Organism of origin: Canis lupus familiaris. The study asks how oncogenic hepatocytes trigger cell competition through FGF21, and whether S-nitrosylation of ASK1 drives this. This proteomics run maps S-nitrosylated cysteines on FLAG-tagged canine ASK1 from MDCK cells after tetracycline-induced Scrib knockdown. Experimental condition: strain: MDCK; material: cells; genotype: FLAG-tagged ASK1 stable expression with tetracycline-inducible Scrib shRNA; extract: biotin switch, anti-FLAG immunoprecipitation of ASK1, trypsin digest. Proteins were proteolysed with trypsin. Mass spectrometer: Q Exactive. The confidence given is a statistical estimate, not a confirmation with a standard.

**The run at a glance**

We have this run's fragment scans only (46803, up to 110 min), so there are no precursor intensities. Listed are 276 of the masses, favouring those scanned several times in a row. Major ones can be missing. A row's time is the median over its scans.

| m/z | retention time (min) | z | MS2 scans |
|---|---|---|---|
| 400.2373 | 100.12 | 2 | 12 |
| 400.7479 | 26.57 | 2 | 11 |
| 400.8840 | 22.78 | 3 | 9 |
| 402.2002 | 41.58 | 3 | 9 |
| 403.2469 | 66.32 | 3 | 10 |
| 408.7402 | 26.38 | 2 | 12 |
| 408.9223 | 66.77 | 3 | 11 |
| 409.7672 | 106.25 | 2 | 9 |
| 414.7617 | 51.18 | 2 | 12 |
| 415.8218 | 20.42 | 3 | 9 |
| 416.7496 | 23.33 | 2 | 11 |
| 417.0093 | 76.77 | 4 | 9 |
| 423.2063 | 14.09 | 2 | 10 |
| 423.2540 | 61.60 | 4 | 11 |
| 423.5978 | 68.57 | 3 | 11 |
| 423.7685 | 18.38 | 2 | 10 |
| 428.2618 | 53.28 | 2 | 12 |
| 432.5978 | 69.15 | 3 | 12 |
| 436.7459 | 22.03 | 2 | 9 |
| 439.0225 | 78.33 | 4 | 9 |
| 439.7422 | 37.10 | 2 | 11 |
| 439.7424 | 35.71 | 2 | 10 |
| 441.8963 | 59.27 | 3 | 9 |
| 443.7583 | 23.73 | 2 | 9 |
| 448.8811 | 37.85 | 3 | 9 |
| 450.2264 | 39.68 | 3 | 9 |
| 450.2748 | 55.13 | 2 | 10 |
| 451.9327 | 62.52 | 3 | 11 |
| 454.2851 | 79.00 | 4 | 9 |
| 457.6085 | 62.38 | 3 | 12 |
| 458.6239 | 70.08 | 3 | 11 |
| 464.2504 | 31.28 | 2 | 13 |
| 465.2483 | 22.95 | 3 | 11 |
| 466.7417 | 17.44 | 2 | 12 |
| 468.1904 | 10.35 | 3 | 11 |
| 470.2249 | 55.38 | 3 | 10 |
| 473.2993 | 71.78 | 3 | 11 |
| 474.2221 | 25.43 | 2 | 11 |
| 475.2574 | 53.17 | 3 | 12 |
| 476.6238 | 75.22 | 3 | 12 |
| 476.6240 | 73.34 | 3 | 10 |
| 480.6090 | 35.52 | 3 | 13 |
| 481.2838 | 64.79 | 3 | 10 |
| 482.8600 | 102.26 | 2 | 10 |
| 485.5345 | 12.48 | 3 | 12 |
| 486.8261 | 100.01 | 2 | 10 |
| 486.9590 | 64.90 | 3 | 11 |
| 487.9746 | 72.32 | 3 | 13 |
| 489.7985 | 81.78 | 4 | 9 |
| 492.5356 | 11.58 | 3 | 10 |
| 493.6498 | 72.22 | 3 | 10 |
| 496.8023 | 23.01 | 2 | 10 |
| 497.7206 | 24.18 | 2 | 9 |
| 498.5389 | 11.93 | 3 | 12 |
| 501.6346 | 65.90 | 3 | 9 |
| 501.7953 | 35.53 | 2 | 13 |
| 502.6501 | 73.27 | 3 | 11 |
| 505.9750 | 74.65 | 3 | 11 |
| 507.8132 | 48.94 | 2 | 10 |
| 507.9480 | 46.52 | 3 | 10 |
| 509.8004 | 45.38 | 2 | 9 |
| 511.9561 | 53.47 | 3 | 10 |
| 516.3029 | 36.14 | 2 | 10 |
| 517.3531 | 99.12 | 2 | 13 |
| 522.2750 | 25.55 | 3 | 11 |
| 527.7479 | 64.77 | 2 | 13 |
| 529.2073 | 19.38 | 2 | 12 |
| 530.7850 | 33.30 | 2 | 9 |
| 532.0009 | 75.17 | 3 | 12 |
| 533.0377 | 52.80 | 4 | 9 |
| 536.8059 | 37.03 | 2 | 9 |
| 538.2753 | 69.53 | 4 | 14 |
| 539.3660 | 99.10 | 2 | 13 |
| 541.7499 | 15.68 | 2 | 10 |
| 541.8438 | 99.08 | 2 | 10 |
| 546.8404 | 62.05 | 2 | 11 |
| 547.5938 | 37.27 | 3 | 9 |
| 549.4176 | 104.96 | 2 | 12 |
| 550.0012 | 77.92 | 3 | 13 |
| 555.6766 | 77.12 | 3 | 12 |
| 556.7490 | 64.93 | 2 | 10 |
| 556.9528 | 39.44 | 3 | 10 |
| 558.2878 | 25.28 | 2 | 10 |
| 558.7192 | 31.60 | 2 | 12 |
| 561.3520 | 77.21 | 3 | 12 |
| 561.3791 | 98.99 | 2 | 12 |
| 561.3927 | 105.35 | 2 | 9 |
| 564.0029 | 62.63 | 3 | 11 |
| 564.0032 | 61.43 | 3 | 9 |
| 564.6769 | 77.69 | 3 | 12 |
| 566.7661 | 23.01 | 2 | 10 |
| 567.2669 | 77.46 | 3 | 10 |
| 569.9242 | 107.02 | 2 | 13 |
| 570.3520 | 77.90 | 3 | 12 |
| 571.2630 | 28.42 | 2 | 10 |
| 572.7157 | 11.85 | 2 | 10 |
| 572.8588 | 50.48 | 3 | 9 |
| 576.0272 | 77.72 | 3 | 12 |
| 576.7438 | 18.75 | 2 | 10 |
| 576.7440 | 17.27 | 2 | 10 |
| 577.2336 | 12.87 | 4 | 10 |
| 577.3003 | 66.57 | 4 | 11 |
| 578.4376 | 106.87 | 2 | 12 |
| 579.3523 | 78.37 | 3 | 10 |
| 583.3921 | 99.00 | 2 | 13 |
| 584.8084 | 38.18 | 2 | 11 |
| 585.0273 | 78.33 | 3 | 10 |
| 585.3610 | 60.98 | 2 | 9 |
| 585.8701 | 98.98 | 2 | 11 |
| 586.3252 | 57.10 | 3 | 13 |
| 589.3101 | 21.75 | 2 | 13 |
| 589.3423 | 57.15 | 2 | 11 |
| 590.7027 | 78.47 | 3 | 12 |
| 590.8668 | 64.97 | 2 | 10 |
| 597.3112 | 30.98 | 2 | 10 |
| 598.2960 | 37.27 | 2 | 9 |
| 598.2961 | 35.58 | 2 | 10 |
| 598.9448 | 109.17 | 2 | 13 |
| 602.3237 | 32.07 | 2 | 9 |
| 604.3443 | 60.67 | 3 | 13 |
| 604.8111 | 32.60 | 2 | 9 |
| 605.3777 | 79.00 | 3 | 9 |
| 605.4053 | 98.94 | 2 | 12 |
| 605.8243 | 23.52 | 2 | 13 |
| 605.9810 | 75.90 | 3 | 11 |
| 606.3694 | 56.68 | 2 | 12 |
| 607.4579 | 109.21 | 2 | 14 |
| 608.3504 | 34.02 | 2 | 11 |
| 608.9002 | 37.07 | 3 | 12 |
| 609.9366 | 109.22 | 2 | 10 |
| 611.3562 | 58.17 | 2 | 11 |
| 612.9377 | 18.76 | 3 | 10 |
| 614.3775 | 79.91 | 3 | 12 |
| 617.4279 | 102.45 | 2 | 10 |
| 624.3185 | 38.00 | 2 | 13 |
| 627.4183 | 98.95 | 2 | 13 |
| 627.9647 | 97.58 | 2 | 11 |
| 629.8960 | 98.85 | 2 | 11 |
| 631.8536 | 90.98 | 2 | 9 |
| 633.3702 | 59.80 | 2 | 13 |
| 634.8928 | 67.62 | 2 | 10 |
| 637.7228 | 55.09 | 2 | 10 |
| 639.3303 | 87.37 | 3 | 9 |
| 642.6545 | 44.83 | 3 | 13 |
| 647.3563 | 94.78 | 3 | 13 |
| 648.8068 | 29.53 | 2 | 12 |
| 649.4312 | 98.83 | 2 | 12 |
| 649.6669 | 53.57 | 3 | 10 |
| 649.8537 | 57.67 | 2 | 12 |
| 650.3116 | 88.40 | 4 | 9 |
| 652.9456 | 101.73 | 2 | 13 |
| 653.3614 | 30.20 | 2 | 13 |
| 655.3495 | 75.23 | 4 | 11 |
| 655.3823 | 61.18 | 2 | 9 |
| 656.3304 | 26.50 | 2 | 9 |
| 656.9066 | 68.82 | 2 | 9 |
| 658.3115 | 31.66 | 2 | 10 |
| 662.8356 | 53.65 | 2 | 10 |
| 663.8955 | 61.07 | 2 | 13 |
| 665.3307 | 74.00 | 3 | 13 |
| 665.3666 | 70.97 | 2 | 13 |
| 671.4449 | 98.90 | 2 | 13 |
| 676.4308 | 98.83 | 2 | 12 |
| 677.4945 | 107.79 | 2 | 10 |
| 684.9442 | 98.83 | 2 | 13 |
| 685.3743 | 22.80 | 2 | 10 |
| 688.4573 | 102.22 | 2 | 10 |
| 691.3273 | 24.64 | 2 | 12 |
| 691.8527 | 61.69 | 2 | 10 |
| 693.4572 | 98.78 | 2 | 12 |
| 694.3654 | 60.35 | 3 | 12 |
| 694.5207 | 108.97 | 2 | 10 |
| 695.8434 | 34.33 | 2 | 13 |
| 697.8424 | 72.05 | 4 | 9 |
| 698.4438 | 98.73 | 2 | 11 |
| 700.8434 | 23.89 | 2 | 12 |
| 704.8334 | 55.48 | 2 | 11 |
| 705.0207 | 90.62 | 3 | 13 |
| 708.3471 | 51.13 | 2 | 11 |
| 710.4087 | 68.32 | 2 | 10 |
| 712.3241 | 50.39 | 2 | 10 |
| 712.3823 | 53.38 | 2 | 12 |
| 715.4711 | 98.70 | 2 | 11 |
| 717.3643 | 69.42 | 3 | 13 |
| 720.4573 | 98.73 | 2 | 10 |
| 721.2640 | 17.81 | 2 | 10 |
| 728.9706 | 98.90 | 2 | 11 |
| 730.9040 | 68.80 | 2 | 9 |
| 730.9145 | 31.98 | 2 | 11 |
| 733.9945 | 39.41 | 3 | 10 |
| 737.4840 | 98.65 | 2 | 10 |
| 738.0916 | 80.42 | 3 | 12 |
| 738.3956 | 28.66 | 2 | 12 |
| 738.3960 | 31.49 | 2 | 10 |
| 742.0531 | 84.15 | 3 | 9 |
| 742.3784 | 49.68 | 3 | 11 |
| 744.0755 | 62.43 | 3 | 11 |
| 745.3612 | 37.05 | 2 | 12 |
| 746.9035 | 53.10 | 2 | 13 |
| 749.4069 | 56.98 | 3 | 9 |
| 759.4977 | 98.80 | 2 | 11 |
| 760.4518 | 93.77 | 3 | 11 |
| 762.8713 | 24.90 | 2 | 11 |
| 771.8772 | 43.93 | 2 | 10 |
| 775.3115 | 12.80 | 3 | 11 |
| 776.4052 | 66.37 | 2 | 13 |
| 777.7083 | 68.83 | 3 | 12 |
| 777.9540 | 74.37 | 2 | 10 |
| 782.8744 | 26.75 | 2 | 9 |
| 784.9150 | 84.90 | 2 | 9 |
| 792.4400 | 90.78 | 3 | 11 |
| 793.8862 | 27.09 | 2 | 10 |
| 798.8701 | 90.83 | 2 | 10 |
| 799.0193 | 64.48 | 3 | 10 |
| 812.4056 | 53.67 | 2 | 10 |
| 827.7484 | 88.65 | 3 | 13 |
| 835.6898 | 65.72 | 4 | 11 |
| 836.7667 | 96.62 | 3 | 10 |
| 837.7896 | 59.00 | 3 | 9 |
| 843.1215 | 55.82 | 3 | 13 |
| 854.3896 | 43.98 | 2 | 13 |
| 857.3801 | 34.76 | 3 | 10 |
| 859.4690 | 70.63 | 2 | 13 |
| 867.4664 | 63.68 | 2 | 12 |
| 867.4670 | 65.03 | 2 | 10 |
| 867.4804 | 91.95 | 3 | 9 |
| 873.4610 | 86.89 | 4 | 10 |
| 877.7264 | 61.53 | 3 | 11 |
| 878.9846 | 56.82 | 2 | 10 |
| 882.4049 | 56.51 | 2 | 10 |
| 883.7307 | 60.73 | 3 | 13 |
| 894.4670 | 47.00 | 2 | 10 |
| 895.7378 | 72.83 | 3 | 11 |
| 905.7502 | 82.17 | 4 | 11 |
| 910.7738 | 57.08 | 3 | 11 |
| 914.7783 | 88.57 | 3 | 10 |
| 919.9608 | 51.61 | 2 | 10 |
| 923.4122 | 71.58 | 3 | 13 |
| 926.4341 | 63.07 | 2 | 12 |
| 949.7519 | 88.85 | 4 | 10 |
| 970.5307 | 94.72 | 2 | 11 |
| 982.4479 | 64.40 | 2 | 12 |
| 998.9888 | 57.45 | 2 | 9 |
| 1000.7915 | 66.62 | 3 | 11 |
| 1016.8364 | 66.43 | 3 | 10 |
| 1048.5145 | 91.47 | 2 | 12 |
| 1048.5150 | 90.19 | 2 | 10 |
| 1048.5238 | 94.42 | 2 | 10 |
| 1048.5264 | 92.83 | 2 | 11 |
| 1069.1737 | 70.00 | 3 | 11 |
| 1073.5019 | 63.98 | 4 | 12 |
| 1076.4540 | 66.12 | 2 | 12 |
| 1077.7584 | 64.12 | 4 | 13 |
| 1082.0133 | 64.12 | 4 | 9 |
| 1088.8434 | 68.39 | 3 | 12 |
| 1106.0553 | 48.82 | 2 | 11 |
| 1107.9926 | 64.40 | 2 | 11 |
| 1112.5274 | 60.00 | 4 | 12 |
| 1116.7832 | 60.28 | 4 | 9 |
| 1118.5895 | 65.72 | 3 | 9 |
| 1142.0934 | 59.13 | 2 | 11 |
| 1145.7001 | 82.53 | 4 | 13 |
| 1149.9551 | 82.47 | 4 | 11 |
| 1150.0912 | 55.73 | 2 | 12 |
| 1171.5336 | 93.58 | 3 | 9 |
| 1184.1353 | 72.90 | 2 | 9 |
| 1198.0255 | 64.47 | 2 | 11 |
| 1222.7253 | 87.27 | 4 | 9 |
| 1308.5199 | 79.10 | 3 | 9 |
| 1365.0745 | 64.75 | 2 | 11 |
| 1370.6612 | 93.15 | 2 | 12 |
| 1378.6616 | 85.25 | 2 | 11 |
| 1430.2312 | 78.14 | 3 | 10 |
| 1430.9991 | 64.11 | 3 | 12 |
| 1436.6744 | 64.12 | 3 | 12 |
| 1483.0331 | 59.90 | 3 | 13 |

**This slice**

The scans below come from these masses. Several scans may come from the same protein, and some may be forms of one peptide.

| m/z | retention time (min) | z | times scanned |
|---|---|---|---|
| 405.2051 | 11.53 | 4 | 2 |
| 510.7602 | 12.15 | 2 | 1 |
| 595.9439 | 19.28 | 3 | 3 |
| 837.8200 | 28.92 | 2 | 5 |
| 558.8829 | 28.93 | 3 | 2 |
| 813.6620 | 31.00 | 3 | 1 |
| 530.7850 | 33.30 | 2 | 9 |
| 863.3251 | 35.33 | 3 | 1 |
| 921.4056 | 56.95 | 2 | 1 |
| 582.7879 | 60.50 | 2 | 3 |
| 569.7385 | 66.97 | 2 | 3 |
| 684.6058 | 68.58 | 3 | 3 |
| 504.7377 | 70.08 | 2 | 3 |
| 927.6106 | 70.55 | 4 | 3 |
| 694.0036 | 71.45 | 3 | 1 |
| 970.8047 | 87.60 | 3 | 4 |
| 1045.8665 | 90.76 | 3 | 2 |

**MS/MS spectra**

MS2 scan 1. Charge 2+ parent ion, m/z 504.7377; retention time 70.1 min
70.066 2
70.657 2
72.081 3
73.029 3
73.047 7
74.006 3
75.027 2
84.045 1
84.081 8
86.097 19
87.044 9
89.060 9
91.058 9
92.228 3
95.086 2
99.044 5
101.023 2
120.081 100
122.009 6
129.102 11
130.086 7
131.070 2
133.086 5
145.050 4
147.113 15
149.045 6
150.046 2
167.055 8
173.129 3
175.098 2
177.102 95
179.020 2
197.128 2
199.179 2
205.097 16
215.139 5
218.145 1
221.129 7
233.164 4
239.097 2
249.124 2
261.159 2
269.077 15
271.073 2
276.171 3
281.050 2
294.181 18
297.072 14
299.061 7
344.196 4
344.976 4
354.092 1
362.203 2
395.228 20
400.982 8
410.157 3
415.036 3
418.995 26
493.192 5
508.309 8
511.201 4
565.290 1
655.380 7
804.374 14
Peak assignments:
ion	m/z
y1	147.113
y2	294.181
y3	395.228
y4	508.309
y5	655.380
y6	804.374
b2	205.097
b3	354.092
y1-H2O	129.102
y1-NH3	130.086
y2-H2O	276.171
a2	177.102
internal IT-H2O	197.128
internal IT	215.139
internal TF-CO	221.129
internal FI-CO	233.164
internal TF	249.124
internal FI	261.159
internal FC[+45.9877]-CO	269.077
internal FC[+45.9877]	297.072
internal C[+45.9877]FI	410.157
internal C[+45.9877]FIT	511.201
Imm-K-NH3	84.081
Imm-L/I	86.097
Imm-F	120.081
Proposed sequence: GFC[+45.9877]FITFK (prob. 0.90)
Source protein: Heterogeneous nuclear ribonucleoprotein D like (HNRNPD, A0A8C0Z4S5)

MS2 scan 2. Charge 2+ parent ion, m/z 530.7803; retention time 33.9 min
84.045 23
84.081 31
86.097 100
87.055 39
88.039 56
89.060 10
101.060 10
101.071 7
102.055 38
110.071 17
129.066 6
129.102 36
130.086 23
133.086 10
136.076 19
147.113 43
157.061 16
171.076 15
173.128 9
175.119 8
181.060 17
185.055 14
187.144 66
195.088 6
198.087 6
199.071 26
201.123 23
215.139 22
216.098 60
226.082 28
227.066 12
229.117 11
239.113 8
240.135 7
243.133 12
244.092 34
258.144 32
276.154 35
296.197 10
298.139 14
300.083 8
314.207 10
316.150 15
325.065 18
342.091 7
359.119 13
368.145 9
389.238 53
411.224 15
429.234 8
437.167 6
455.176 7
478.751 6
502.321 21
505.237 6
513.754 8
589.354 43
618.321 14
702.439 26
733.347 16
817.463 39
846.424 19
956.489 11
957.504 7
Peak assignments:
ion	m/z
y1	147.113
y2	276.154
y3	389.238
y4	502.321
y5	589.354
y6	702.439
y7	817.463
b2	244.092
b3	359.119
y1-H2O	129.102
y1-NH3	130.086
y2-H2O	258.144
b2-H2O	226.082
b2-NH3	227.066
b3-NH3	342.091
b4-NH3	455.176
a1	87.055
a2	216.098
internal LS-CO	173.128
internal LS	201.123
internal DL	229.117
internal LE	243.133
internal LSI-H2O	296.197
internal DLS-H2O	298.139
internal LSI	314.207
internal DLS	316.150
internal DLSI	429.234
Imm-E-H2O	84.045
Imm-K-NH3	84.081
Imm-L/I	86.097
Imm-D	88.039
Imm-E	102.055
Proposed sequence: NEDLSILEK (prob. 0.99)
Source protein: G patch domain-containing protein 11 (GPATCH11, A0A8P0TKG0)
Probable second peptide in the scan: TLLDLDNTR (2+, m/z 530.78): y1 175.119, b2 215.139, y4 505.237, y5 618.321, y6 733.347, y7 846.424

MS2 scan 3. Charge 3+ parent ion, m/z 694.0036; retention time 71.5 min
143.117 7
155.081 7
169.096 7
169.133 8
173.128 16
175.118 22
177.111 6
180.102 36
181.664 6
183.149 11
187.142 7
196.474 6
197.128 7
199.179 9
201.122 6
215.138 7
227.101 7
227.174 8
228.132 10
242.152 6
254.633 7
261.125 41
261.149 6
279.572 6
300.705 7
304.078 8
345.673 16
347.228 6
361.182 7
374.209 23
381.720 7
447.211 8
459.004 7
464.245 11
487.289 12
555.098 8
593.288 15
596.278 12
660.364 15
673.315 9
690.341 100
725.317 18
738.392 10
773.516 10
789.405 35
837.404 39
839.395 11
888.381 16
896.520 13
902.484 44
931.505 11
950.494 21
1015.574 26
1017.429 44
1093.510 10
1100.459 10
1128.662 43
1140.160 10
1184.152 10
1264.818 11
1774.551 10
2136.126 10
Peak assignments:
ion	m/z
y1	175.118
y5	593.288
y6	690.341
y6 2+	345.673
y7	837.404
y8	950.494
b6	596.278
b7	725.317
b8	888.381
b9	1017.429
y6-NH3	673.315
internal PGC[+45.9877]	304.078
Proposed sequence: GSSHQVEYEILFPGC[+45.9877]VLR (prob. 0.90)
Source protein: SEC14 like lipid binding 2 (A0A8C0P7U2)

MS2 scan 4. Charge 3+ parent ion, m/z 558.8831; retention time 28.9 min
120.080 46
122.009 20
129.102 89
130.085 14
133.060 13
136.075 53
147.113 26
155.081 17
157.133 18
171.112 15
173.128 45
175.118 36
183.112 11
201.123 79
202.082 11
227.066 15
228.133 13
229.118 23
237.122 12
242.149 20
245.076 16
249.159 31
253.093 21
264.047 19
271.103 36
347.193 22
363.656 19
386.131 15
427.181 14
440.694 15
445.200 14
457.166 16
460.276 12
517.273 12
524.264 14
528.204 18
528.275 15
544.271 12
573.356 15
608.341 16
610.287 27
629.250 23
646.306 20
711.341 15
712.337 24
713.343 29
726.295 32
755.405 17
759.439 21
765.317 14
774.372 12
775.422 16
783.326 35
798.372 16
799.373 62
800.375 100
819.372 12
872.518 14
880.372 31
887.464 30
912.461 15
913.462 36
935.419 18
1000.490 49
Peak assignments:
ion	m/z
y2	271.103
y3	386.131
y4	457.166
y5	528.204
y6	629.250
y7	726.295
y7 2+	363.656
y8	783.326
y9	880.372
y9 2+	440.694
b2	245.076
y2-H2O	253.093
y8-H2O	765.317
b2-H2O	227.066
b4-H2O	427.181
Proposed sequence: EDLSSNC[+45.9877]PGPTAADHD (prob. 0.90)
Source protein: G patch domain-containing protein 11 (GPATCH11, A0A8P0TKG0)

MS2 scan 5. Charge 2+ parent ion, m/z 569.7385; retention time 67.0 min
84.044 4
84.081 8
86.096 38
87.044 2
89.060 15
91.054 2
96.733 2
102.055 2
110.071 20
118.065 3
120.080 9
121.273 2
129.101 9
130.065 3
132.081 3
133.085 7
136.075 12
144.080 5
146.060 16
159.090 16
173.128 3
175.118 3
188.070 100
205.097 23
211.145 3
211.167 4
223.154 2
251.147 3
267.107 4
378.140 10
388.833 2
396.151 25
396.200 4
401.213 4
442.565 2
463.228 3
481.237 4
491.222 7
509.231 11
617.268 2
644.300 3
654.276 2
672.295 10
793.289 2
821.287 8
Peak assignments:
ion	m/z
y1	205.097
b3	396.151
b4	509.231
b5	672.295
b6	821.287
b3-H2O	378.140
b4-H2O	491.222
b5-H2O	654.276
a1	102.055
a4	481.237
a5	644.300
internal HL-CO	223.154
internal HL	251.147
internal EH	267.107
Imm-E-H2O	84.044
Imm-L/I	86.096
Imm-H	110.071
Imm-Y	136.075
Imm-W	159.090
Proposed sequence: EEHLYC[+45.9877]IW (prob. 0.85)
Source protein: G patch domain-containing protein 11 (GPATCH11, A0A8P0TKG0)

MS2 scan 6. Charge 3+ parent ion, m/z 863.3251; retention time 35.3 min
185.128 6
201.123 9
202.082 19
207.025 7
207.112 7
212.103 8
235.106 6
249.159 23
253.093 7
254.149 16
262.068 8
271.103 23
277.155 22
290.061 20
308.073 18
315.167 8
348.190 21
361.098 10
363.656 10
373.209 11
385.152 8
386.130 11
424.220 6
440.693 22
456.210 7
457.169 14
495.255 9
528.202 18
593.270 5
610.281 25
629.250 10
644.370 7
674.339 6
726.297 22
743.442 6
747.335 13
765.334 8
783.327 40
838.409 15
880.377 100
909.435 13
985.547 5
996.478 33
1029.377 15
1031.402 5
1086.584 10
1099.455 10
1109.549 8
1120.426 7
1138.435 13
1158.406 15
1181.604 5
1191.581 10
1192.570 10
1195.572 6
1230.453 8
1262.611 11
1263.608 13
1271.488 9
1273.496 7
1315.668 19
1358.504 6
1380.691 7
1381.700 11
Against scan 4, this peptide measures about 913.33 Da heavier. Shared peaks include that scan's y4, y5, y6, y7, y7 2+, y8, y9 and y9 2+. Moved by the same mass: that scan's b2 to 1158.406 (b10 here).
Peak assignments:
ion	m/z
y2	271.103
y3	386.130
y4	457.169
y5	528.202
y6	629.250
y7	726.297
y7 2+	363.656
y8	783.327
y9	880.377
y9 2+	440.693
y10	1029.377
y12	1230.453
b2	207.025
b3	308.073
b10	1158.406
b11	1271.488
y2-H2O	253.093
b3-H2O	290.061
b4-H2O	361.098
internal LS	201.123
internal SN	202.082
internal AY-CO	207.112
internal AY	235.106
internal PGPTA	424.220
internal PTAAD	456.210
internal PGPTAA	495.255
internal PTAADH	593.270
Proposed sequence: C[+45.9877]GTAYEDKEDLSSNC[+45.9877]PGPTAADHD (prob. 0.90)
Source protein: G patch domain-containing protein 11 (GPATCH11, A0A8P0TKG0)

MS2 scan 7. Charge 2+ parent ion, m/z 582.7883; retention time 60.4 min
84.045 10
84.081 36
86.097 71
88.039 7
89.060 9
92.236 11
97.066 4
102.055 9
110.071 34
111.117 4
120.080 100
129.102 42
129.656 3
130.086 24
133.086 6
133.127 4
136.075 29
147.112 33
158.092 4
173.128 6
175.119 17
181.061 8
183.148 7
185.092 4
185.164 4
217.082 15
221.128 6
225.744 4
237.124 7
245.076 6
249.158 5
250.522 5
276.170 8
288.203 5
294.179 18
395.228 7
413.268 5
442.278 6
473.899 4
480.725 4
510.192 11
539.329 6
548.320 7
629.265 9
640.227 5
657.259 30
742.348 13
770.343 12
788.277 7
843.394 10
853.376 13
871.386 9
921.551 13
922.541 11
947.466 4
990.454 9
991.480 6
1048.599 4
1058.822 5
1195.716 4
Against scan 1, the neutral mass is about 156.10 Da heavier. Recurring here: scan 1's y1, y2 and y3. Moved by the same mass: scan 1's b3 to 510.192 (b4 here).
Peak assignments:
ion	m/z
y1	147.112
y2	294.179
y3	395.228
b4	510.192
b5	657.259
b6	770.343
b7	871.386
y1-H2O	129.102
y1-NH3	130.086
y2-H2O	276.170
y8-H2O	990.454
b7-H2O	853.376
a5	629.265
a6	742.348
a7	843.394
Imm-K-NH3	84.081
Imm-L/I	86.097
Imm-F	120.080
Proposed sequence: RGFC[+45.9877]FITFK (prob. 0.90)
Source protein: Heterogeneous nuclear ribonucleoprotein D like (HNRNPD, A0A8C0Z4S5)

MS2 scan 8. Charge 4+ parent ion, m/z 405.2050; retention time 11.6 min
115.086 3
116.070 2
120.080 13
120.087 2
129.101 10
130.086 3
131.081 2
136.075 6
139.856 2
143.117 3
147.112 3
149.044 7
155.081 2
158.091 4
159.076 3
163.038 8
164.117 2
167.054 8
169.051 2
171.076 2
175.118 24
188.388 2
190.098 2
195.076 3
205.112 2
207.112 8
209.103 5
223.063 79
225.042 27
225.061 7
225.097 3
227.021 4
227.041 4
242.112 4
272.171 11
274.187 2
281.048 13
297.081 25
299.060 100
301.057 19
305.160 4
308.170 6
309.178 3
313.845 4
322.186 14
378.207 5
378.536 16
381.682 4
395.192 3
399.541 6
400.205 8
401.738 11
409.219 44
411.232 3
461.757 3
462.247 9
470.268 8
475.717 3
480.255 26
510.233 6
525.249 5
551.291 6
Peak assignments:
ion	m/z
y1	175.118
y2	322.186
y3	409.219
y3 2+	205.112
y4	480.255
y5	551.291
b3	308.170
b5	510.233
y1-NH3	158.091
y2-NH3	305.160
y4-H2O	462.247
b11-H2O 2+	525.249
a2	143.117
internal PGS	242.112
Imm-F	120.080
Proposed sequence: VAHSDKPGSTSAASFR (prob. 0.90)
Source protein: VAMP associated protein A (VAPA, A0A8C0QN06)

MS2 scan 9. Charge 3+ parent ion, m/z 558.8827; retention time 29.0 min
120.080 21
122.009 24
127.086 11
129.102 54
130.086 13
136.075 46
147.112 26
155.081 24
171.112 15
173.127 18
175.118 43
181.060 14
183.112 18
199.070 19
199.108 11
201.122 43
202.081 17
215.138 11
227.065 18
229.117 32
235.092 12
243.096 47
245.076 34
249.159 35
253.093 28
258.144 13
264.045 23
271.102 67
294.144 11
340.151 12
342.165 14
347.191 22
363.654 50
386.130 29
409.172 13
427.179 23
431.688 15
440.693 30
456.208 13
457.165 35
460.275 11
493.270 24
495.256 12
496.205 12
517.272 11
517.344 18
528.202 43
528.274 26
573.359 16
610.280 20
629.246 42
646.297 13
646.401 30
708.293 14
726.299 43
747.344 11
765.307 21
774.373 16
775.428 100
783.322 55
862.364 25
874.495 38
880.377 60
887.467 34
Same precursor as scan 4 and at about the same time. Recurring here: scan 4's y4, y5, y6, y7, y7 2+, y8, y9 and y9 2+.
Peak assignments:
ion	m/z
y2	271.102
y3	386.130
y4	457.165
y5	528.202
y6	629.246
y7	726.299
y7 2+	363.654
y8	783.322
y9	880.377
y9 2+	440.693
b2	245.076
y2-H2O	253.093
y7-H2O	708.293
y8-H2O	765.307
y9-H2O	862.364
y9-H2O 2+	431.688
b2-H2O	227.065
b3-H2O	340.151
b4-H2O	427.179
internal PTAAD	456.208
internal PGPTAA	495.256
Proposed sequence: EDLSSNC[+45.9877]PGPTAADHD (prob. 0.90)
Source protein: G patch domain-containing protein 11 (GPATCH11, A0A8P0TKG0)

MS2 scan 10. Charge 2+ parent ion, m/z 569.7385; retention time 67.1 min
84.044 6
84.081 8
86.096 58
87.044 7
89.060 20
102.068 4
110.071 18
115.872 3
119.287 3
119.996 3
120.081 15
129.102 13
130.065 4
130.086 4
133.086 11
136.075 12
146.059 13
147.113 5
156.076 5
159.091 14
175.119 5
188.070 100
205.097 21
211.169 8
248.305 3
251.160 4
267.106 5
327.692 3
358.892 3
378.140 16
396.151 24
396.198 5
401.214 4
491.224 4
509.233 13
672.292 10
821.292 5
The same precursor as scan 5 and at about the same time. The peaks in common include that scan's b3, b4, b5, b6 and y1.
Peak assignments:
ion	m/z
y1	205.097
b3	396.151
b4	509.233
b5	672.292
b6	821.292
b3-H2O	378.140
b4-H2O	491.224
internal EH	267.106
Imm-E-H2O	84.044
Imm-L/I	86.096
Imm-H	110.071
Imm-Y	136.075
Imm-W	159.091
Proposed sequence: EEHLYC[+45.9877]IW (prob. 0.90)
Source protein: G patch domain-containing protein 11 (GPATCH11, A0A8P0TKG0)

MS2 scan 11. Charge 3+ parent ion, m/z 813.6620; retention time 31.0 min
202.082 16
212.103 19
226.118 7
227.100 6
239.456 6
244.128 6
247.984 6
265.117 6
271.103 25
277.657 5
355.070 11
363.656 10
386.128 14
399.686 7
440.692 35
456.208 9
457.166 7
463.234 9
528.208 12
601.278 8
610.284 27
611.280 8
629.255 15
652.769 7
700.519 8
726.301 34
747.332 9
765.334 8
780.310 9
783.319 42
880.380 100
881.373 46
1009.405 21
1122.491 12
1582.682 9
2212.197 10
Compared with scan 6, the neutral mass is about 148.99 Da lighter. The peaks in common include scan 6's y4, y5, y6, y7, y7 2+, y8, y9 and y9 2+. Shifted by that mass: scan 6's b10 to 1009.405 (b9 here), b11 to 1122.491 (b10 here).
Peak assignments:
ion	m/z
y2	271.103
y3	386.128
y4	457.166
y5	528.208
y6	629.255
y7	726.301
y7 2+	363.656
y8	783.319
y9	880.380
y9 2+	440.692
b7	765.334
b9	1009.405
b10	1122.491
b14 2+	780.310
b3-H2O	212.103
b7-H2O	747.332
internal SN	202.082
internal DK	244.128
internal PTAAD	456.208
Proposed sequence: GTAYEDKEDLSSNC[+45.9877]PGPTAADHD (prob. 0.90)
Source protein: G patch domain-containing protein 11 (GPATCH11, A0A8P0TKG0)

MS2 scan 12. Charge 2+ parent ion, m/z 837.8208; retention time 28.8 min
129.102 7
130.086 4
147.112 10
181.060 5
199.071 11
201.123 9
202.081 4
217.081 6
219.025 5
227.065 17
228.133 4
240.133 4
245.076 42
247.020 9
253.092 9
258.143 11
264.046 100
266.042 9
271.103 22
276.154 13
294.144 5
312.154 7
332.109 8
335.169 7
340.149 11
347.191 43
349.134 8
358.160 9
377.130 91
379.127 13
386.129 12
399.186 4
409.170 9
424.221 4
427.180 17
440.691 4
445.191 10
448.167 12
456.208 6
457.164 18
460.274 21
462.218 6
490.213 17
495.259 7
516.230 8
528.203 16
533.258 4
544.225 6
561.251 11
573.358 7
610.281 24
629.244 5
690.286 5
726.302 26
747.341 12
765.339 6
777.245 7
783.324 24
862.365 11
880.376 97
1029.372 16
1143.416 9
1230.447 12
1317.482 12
The same neutral mass as scan 4, in a different charge state and at about the same time. Recurring here: that scan's y3, y4, y5, y6, y7, y8, y9 and y9 2+.
Peak assignments:
ion	m/z
y2	271.103
y3	386.129
y4	457.164
y5	528.203
y6	629.244
y7	726.302
y8	783.324
y9	880.376
y9 2+	440.691
y10	1029.372
y11	1143.416
y12	1230.447
y13	1317.482
b2	245.076
b3	358.160
b4	445.191
y2-H2O	253.092
y9-H2O	862.365
b2-H2O	227.065
b3-H2O	340.149
b4-H2O	427.180
b7-H2O	777.245
a2	217.081
internal LS	201.123
internal SN	202.081
internal NC[+45.9877]	264.046
internal PTAAD	456.208
Proposed sequence: EDLSSNC[+45.9877]PGPTAADHD (prob. 0.90)
Source protein: G patch domain-containing protein 11 (GPATCH11, A0A8P0TKG0)

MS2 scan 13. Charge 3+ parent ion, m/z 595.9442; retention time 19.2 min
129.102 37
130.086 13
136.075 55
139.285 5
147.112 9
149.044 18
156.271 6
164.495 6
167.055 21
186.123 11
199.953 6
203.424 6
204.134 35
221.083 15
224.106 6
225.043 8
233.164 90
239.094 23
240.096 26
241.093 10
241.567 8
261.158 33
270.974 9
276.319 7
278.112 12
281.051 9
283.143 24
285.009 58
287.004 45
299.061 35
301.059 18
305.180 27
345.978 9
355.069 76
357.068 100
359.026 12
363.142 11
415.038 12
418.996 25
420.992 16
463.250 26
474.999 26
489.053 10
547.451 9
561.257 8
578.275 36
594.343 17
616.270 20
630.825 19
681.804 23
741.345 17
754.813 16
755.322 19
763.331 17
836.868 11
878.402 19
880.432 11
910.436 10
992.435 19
Peak assignments: none made
Proposed sequence: unknown

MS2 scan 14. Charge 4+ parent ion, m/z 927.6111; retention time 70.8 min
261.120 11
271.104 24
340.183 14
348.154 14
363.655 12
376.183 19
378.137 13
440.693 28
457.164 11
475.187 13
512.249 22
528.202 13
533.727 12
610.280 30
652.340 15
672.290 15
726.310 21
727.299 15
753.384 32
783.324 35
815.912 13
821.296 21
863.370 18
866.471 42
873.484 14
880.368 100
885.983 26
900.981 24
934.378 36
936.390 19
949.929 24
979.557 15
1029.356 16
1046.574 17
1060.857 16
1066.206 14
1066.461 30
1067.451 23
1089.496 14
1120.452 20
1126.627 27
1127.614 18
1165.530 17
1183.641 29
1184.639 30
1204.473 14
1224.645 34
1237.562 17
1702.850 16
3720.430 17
Compared with scan 6, this peptide measures about 1119.46 Da heavier. The peaks in common include scan 6's y2, y4, y5, y7, y7 2+, y8, y9 and y9 2+.
Peak assignments:
ion	m/z
y2	271.104
y4	457.164
y5	528.202
y7	726.310
y7 2+	363.655
y8	783.324
y9	880.368
y9 2+	440.693
b5	672.290
b6	821.296
b7	934.378
b8	1120.452
b3-H2O	378.137
Proposed sequence: EEHLYC[+45.9877]IWC[+45.9877]GTAYEDKEDLSSNC[+45.9877]PGPTAADHD (prob. 0.90)
Source protein: G patch domain-containing protein 11 (GPATCH11, A0A8P0TKG0)

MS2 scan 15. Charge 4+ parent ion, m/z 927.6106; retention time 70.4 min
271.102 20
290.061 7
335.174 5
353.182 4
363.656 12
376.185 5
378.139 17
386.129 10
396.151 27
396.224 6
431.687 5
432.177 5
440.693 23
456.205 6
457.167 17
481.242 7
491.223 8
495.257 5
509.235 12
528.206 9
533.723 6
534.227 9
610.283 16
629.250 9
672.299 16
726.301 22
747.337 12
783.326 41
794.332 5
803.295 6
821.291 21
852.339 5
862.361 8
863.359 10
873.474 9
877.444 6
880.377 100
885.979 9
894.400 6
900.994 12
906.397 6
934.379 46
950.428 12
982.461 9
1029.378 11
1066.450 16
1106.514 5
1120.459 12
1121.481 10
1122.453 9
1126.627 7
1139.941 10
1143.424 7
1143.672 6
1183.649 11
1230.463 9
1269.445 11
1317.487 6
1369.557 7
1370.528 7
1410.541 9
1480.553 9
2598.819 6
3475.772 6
Same precursor as scan 14 and at about the same time. Shared peaks include that scan's y2, y4, y5, y7, y7 2+, y8, y9 and y9 2+.
Peak assignments:
ion	m/z
y2	271.102
y3	386.129
y4	457.167
y5	528.206
y6	629.250
y7	726.301
y7 2+	363.656
y8	783.326
y9	880.377
y9 2+	440.693
y10	1029.378
y11	1143.424
y12	1230.463
y13	1317.487
b3	396.151
b4	509.235
b5	672.299
b6	821.291
b7	934.379
b8	1120.459
b9	1269.445
y9-H2O	862.361
y9-H2O 2+	431.687
b3-H2O	378.139
b4-H2O	491.223
b6-H2O	803.295
b12-H2O	1480.553
a4	481.242
internal PGPT	353.182
internal PTAAD	456.205
internal PGPTAA	495.257
Proposed sequence: EEHLYC[+45.9877]IWC[+45.9877]GTAYEDKEDLSSNC[+45.9877]PGPTAADHD (prob. 0.90)
Source protein: G patch domain-containing protein 11 (GPATCH11, A0A8P0TKG0)

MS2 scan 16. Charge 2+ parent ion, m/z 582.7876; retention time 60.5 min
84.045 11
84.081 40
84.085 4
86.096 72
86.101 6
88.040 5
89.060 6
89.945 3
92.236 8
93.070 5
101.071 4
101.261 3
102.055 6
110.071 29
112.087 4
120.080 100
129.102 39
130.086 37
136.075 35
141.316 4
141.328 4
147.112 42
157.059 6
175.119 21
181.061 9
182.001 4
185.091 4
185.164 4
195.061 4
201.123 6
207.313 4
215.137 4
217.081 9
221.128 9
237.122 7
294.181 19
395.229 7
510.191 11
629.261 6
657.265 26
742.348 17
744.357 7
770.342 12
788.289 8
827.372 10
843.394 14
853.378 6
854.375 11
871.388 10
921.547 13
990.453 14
Same precursor as scan 7 and at about the same time. Shared peaks include that scan's b4, b5, b6, b7, y1, y2 and y3.
Peak assignments:
ion	m/z
y1	147.112
y2	294.181
y3	395.229
b4	510.191
b5	657.265
b6	770.342
b7	871.388
y1-H2O	129.102
y1-NH3	130.086
y8-H2O	990.453
b7-H2O	853.378
b7-NH3	854.375
a6	742.348
a7	843.394
internal IT	215.137
Imm-K-NH3	84.081
Imm-L/I	86.096
Imm-R-NH3	112.087
Imm-F	120.080
Proposed sequence: RGFC[+45.9877]FITFK (prob. 0.90)
Source protein: Heterogeneous nuclear ribonucleoprotein D like (HNRNPD, A0A8C0Z4S5)

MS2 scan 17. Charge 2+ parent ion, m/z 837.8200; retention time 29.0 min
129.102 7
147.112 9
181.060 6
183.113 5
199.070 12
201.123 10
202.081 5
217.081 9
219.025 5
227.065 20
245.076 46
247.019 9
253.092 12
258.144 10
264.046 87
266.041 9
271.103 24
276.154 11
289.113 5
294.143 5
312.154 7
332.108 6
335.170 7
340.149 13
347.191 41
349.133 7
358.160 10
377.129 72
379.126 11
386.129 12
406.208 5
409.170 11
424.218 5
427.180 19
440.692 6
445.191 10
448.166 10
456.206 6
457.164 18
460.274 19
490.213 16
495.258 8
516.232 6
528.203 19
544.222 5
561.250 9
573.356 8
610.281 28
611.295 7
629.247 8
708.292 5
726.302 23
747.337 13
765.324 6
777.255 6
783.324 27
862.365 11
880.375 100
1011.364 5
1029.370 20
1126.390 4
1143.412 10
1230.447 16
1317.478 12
The same neutral mass as scan 9, at another charge and at about the same time. Shared peaks include that scan's y3, y4, y5, y6, y7, y8, y9 and y9 2+.
Peak assignments:
ion	m/z
y2	271.103
y3	386.129
y4	457.164
y5	528.203
y6	629.247
y7	726.302
y8	783.324
y9	880.375
y9 2+	440.692
y10	1029.370
y11	1143.412
y12	1230.447
y13	1317.478
b2	245.076
b3	358.160
b4	445.191
y2-H2O	253.092
y7-H2O	708.292
y9-H2O	862.365
y10-H2O	1011.364
y11-NH3	1126.390
b2-H2O	227.065
b3-H2O	340.149
b4-H2O	427.180
b7-H2O	777.255
a2	217.081
internal LS-H2O	183.113
internal LS	201.123
internal SN	202.081
internal NC[+45.9877]	264.046
internal SSN	289.113
internal PGPTA	424.218
internal PTAAD	456.206
internal PGPTAA	495.258
Proposed sequence: EDLSSNC[+45.9877]PGPTAADHD (prob. 0.90)
Source protein: G patch domain-containing protein 11 (GPATCH11, A0A8P0TKG0)

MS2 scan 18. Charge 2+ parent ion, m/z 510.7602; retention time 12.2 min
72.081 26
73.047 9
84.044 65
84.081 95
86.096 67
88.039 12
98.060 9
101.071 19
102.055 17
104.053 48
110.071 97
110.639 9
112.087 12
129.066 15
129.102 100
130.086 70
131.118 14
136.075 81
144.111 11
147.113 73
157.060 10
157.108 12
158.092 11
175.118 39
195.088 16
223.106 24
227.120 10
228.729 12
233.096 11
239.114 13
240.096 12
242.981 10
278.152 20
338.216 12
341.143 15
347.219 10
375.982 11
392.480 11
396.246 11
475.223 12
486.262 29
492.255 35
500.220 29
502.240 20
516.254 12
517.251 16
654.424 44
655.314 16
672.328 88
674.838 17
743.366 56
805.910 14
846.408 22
Peak assignments:
ion	m/z
y1	147.113
y2	278.152
b4	486.262
b6	672.328
b7	743.366
y1-H2O	129.102
y1-NH3	130.086
y8-H2O	846.408
precursor-NH3 2+	502.240
Imm-K-NH3	84.081
Imm-L/I	86.096
Imm-D	88.039
Imm-M	104.053
Imm-R-NH3	112.087
Proposed sequence: RLTDADAMK (prob. 0.75)
Source protein: ATP synthase subunit alpha (ATP5F1A, A0A1B1X469), if the peptide is right

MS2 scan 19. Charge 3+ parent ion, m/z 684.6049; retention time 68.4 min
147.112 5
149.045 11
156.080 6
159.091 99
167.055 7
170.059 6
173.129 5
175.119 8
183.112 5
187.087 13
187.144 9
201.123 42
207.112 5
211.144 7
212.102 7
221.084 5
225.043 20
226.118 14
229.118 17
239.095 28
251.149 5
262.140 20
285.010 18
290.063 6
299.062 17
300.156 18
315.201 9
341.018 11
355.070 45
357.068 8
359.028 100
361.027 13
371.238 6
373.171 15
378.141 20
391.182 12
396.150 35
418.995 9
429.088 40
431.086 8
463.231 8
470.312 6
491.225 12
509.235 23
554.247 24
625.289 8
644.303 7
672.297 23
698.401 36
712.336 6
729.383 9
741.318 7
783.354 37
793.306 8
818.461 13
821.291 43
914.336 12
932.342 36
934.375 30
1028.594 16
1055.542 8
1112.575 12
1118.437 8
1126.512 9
Relative to scan 5, this peptide measures about 913.33 Da heavier. Shared peaks include scan 5's b3, b4, b5 and b6. Moved by the same mass: scan 5's y1 to 1118.437 (y9 here).
Peak assignments:
ion	m/z
y1	147.112
y2	262.140
y3	391.182
y4	554.247
y5	625.289
y7	783.354
y8	932.342
y9	1118.437
b3	396.150
b4	509.235
b5	672.297
b6	821.291
b7	934.375
y3-H2O	373.171
y3-H2O 2+	187.087
y8-H2O	914.336
b3-H2O	378.141
b4-H2O	491.225
a5	644.303
internal HL	251.149
Imm-W	159.091
Proposed sequence: EEHLYC[+45.9877]IWC[+45.9877]GTAYEDK (prob. 0.90)
Source protein: G patch domain-containing protein 11 (GPATCH11, A0A8P0TKG0)

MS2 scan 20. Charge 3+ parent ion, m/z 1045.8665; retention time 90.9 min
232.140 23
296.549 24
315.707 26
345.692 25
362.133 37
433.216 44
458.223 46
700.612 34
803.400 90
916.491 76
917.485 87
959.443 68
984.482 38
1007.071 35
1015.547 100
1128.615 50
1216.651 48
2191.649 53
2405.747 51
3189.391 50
Peak assignments:
ion	m/z
y2	232.140
y4	433.216
y7	803.400
y8	916.491
y9	1015.547
b5	458.223
Proposed sequence: VGETAPPNAYTVTDLVEYSIVIEQLSNGR (prob. 0.90)
Source protein: Dolichyl-diphosphooligosaccharide--protein glycosyltransferase 48 kDa subunit (DDOST, Q05052)

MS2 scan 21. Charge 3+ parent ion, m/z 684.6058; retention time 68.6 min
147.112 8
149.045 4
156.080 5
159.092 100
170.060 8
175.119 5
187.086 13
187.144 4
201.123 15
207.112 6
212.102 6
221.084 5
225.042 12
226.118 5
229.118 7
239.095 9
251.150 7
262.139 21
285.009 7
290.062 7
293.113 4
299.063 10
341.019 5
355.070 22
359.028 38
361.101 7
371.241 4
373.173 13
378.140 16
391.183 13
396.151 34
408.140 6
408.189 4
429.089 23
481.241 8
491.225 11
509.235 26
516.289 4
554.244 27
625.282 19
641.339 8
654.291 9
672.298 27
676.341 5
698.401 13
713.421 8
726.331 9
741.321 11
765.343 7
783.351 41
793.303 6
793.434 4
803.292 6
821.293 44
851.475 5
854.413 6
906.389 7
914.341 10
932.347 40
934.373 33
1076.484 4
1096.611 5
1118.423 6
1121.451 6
The same precursor as scan 19 and at about the same time. Recurring here: scan 19's y1, y2, y3, y4, y5, y7, y8 and y9.
Peak assignments:
ion	m/z
y1	147.112
y2	262.139
y3	391.183
y4	554.244
y5	625.282
y6	726.331
y7	783.351
y8	932.347
y9	1118.423
b3	396.151
b4	509.235
b5	672.298
b6	821.293
b7	934.373
y3-H2O	373.173
y3-H2O 2+	187.086
y7-H2O	765.343
y8-H2O	914.341
b3-H2O	378.140
b4-H2O	491.225
b5-H2O	654.291
a4	481.241
a6	793.303
a7	906.389
internal HL	251.150
internal YE	293.113
internal YED	408.140
Imm-W	159.092
Proposed sequence: EEHLYC[+45.9877]IWC[+45.9877]GTAYEDK (prob. 0.90)
Source protein: G patch domain-containing protein 11 (GPATCH11, A0A8P0TKG0)

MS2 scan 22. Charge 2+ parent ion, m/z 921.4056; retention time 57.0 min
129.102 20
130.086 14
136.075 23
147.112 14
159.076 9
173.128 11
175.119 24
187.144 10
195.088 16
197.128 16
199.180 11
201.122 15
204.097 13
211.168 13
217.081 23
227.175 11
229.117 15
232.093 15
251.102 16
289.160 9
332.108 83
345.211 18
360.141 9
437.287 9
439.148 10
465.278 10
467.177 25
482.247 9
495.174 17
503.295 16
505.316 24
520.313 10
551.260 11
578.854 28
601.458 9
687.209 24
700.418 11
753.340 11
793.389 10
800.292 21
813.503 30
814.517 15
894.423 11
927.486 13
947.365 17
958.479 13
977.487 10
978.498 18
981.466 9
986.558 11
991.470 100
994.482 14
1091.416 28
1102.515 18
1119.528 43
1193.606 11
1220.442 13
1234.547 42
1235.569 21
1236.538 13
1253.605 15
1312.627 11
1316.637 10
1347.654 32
Peak assignments:
ion	m/z
y1	175.119
y2	289.160
y4	503.295
y7	894.423
y8	991.470
y9	1119.528
y10	1234.547
y11	1347.654
b2	217.081
b3	332.108
b4	495.174
y9-NH3	1102.515
y9-H2O 2+	551.260
a4	467.177
internal PC[+45.9877]L	360.141
Imm-Y	136.075
Proposed sequence: TDDYLDQPC[+45.9877]LETINR (prob. 0.90)
Source protein: Rab GDP dissociation inhibitor alpha (GDI1, O97555)

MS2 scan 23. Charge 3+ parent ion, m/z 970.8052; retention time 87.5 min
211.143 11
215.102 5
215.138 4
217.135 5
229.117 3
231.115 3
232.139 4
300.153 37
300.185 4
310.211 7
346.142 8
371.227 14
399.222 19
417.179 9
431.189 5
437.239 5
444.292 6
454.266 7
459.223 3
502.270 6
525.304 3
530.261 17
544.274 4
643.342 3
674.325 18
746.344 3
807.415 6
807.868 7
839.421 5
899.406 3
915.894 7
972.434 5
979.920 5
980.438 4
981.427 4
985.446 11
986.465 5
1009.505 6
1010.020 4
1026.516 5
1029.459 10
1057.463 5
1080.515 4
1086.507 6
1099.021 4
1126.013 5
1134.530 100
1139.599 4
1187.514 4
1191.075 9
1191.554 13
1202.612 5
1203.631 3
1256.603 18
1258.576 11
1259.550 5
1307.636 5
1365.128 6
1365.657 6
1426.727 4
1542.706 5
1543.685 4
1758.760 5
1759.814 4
Peak assignments: none made
Proposed sequence: no reliable match

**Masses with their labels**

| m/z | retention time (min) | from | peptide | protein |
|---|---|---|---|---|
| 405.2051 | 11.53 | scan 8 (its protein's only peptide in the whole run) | VAHSDKPGSTSAASFR | VAPA (rests on one peptide) |
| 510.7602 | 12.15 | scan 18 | RLTDADAMK (uncertain) | ATP5F1A, if the peptide is right |
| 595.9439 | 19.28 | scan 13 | unlabelled | - |
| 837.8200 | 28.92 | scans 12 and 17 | EDLSSNC[+45.9877]PGPTAADHD | GPATCH11 |
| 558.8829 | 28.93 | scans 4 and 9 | EDLSSNC[+45.9877]PGPTAADHD | GPATCH11 |
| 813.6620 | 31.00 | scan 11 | GTAYEDKEDLSSNC[+45.9877]PGPTAADHD | GPATCH11 |
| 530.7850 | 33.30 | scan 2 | NEDLSILEK | GPATCH11 |
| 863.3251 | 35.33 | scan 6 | C[+45.9877]GTAYEDKEDLSSNC[+45.9877]PGPTAADHD | GPATCH11 |
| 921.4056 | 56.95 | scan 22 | TDDYLDQPC[+45.9877]LETINR | GDI1 |
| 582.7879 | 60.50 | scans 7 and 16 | RGFC[+45.9877]FITFK | HNRNPD |
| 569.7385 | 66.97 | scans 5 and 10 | EEHLYC[+45.9877]IW | GPATCH11 |
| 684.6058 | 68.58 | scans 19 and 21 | EEHLYC[+45.9877]IWC[+45.9877]GTAYEDK | GPATCH11 |
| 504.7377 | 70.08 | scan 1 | GFC[+45.9877]FITFK | HNRNPD |
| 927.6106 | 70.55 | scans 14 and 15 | EEHLYC[+45.9877]IWC[+45.9877]GTAYEDKEDLSSNC[+45.9877]PGPTAADHD | GPATCH11 |
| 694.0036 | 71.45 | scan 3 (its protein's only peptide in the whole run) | GSSHQVEYEILFPGC[+45.9877]VLR | SEC14 like lipid binding 2 (A0A8C0P7U2) (rests on one peptide) |
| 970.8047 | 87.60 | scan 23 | unlabelled | - |
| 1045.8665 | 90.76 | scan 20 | VGETAPPNAYTVTDLVEYSIVIEQLSNGR | DDOST |

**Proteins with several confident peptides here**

- Scans 1, 7 and 16: 2 peptides of Heterogeneous nuclear ribonucleoprotein D like (HNRNPD, A0A8C0Z4S5). These scans cover residues 274-282 of its 406 residues.
- Scans 2, 4, 5, 6, 9, 10, 11, 12, 14, 15, 17, 19 and 21: 7 peptides of G patch domain-containing protein 11 (GPATCH11, A0A8P0TKG0). These scans cover residues 213-221 and 231-262 of its 262 residues.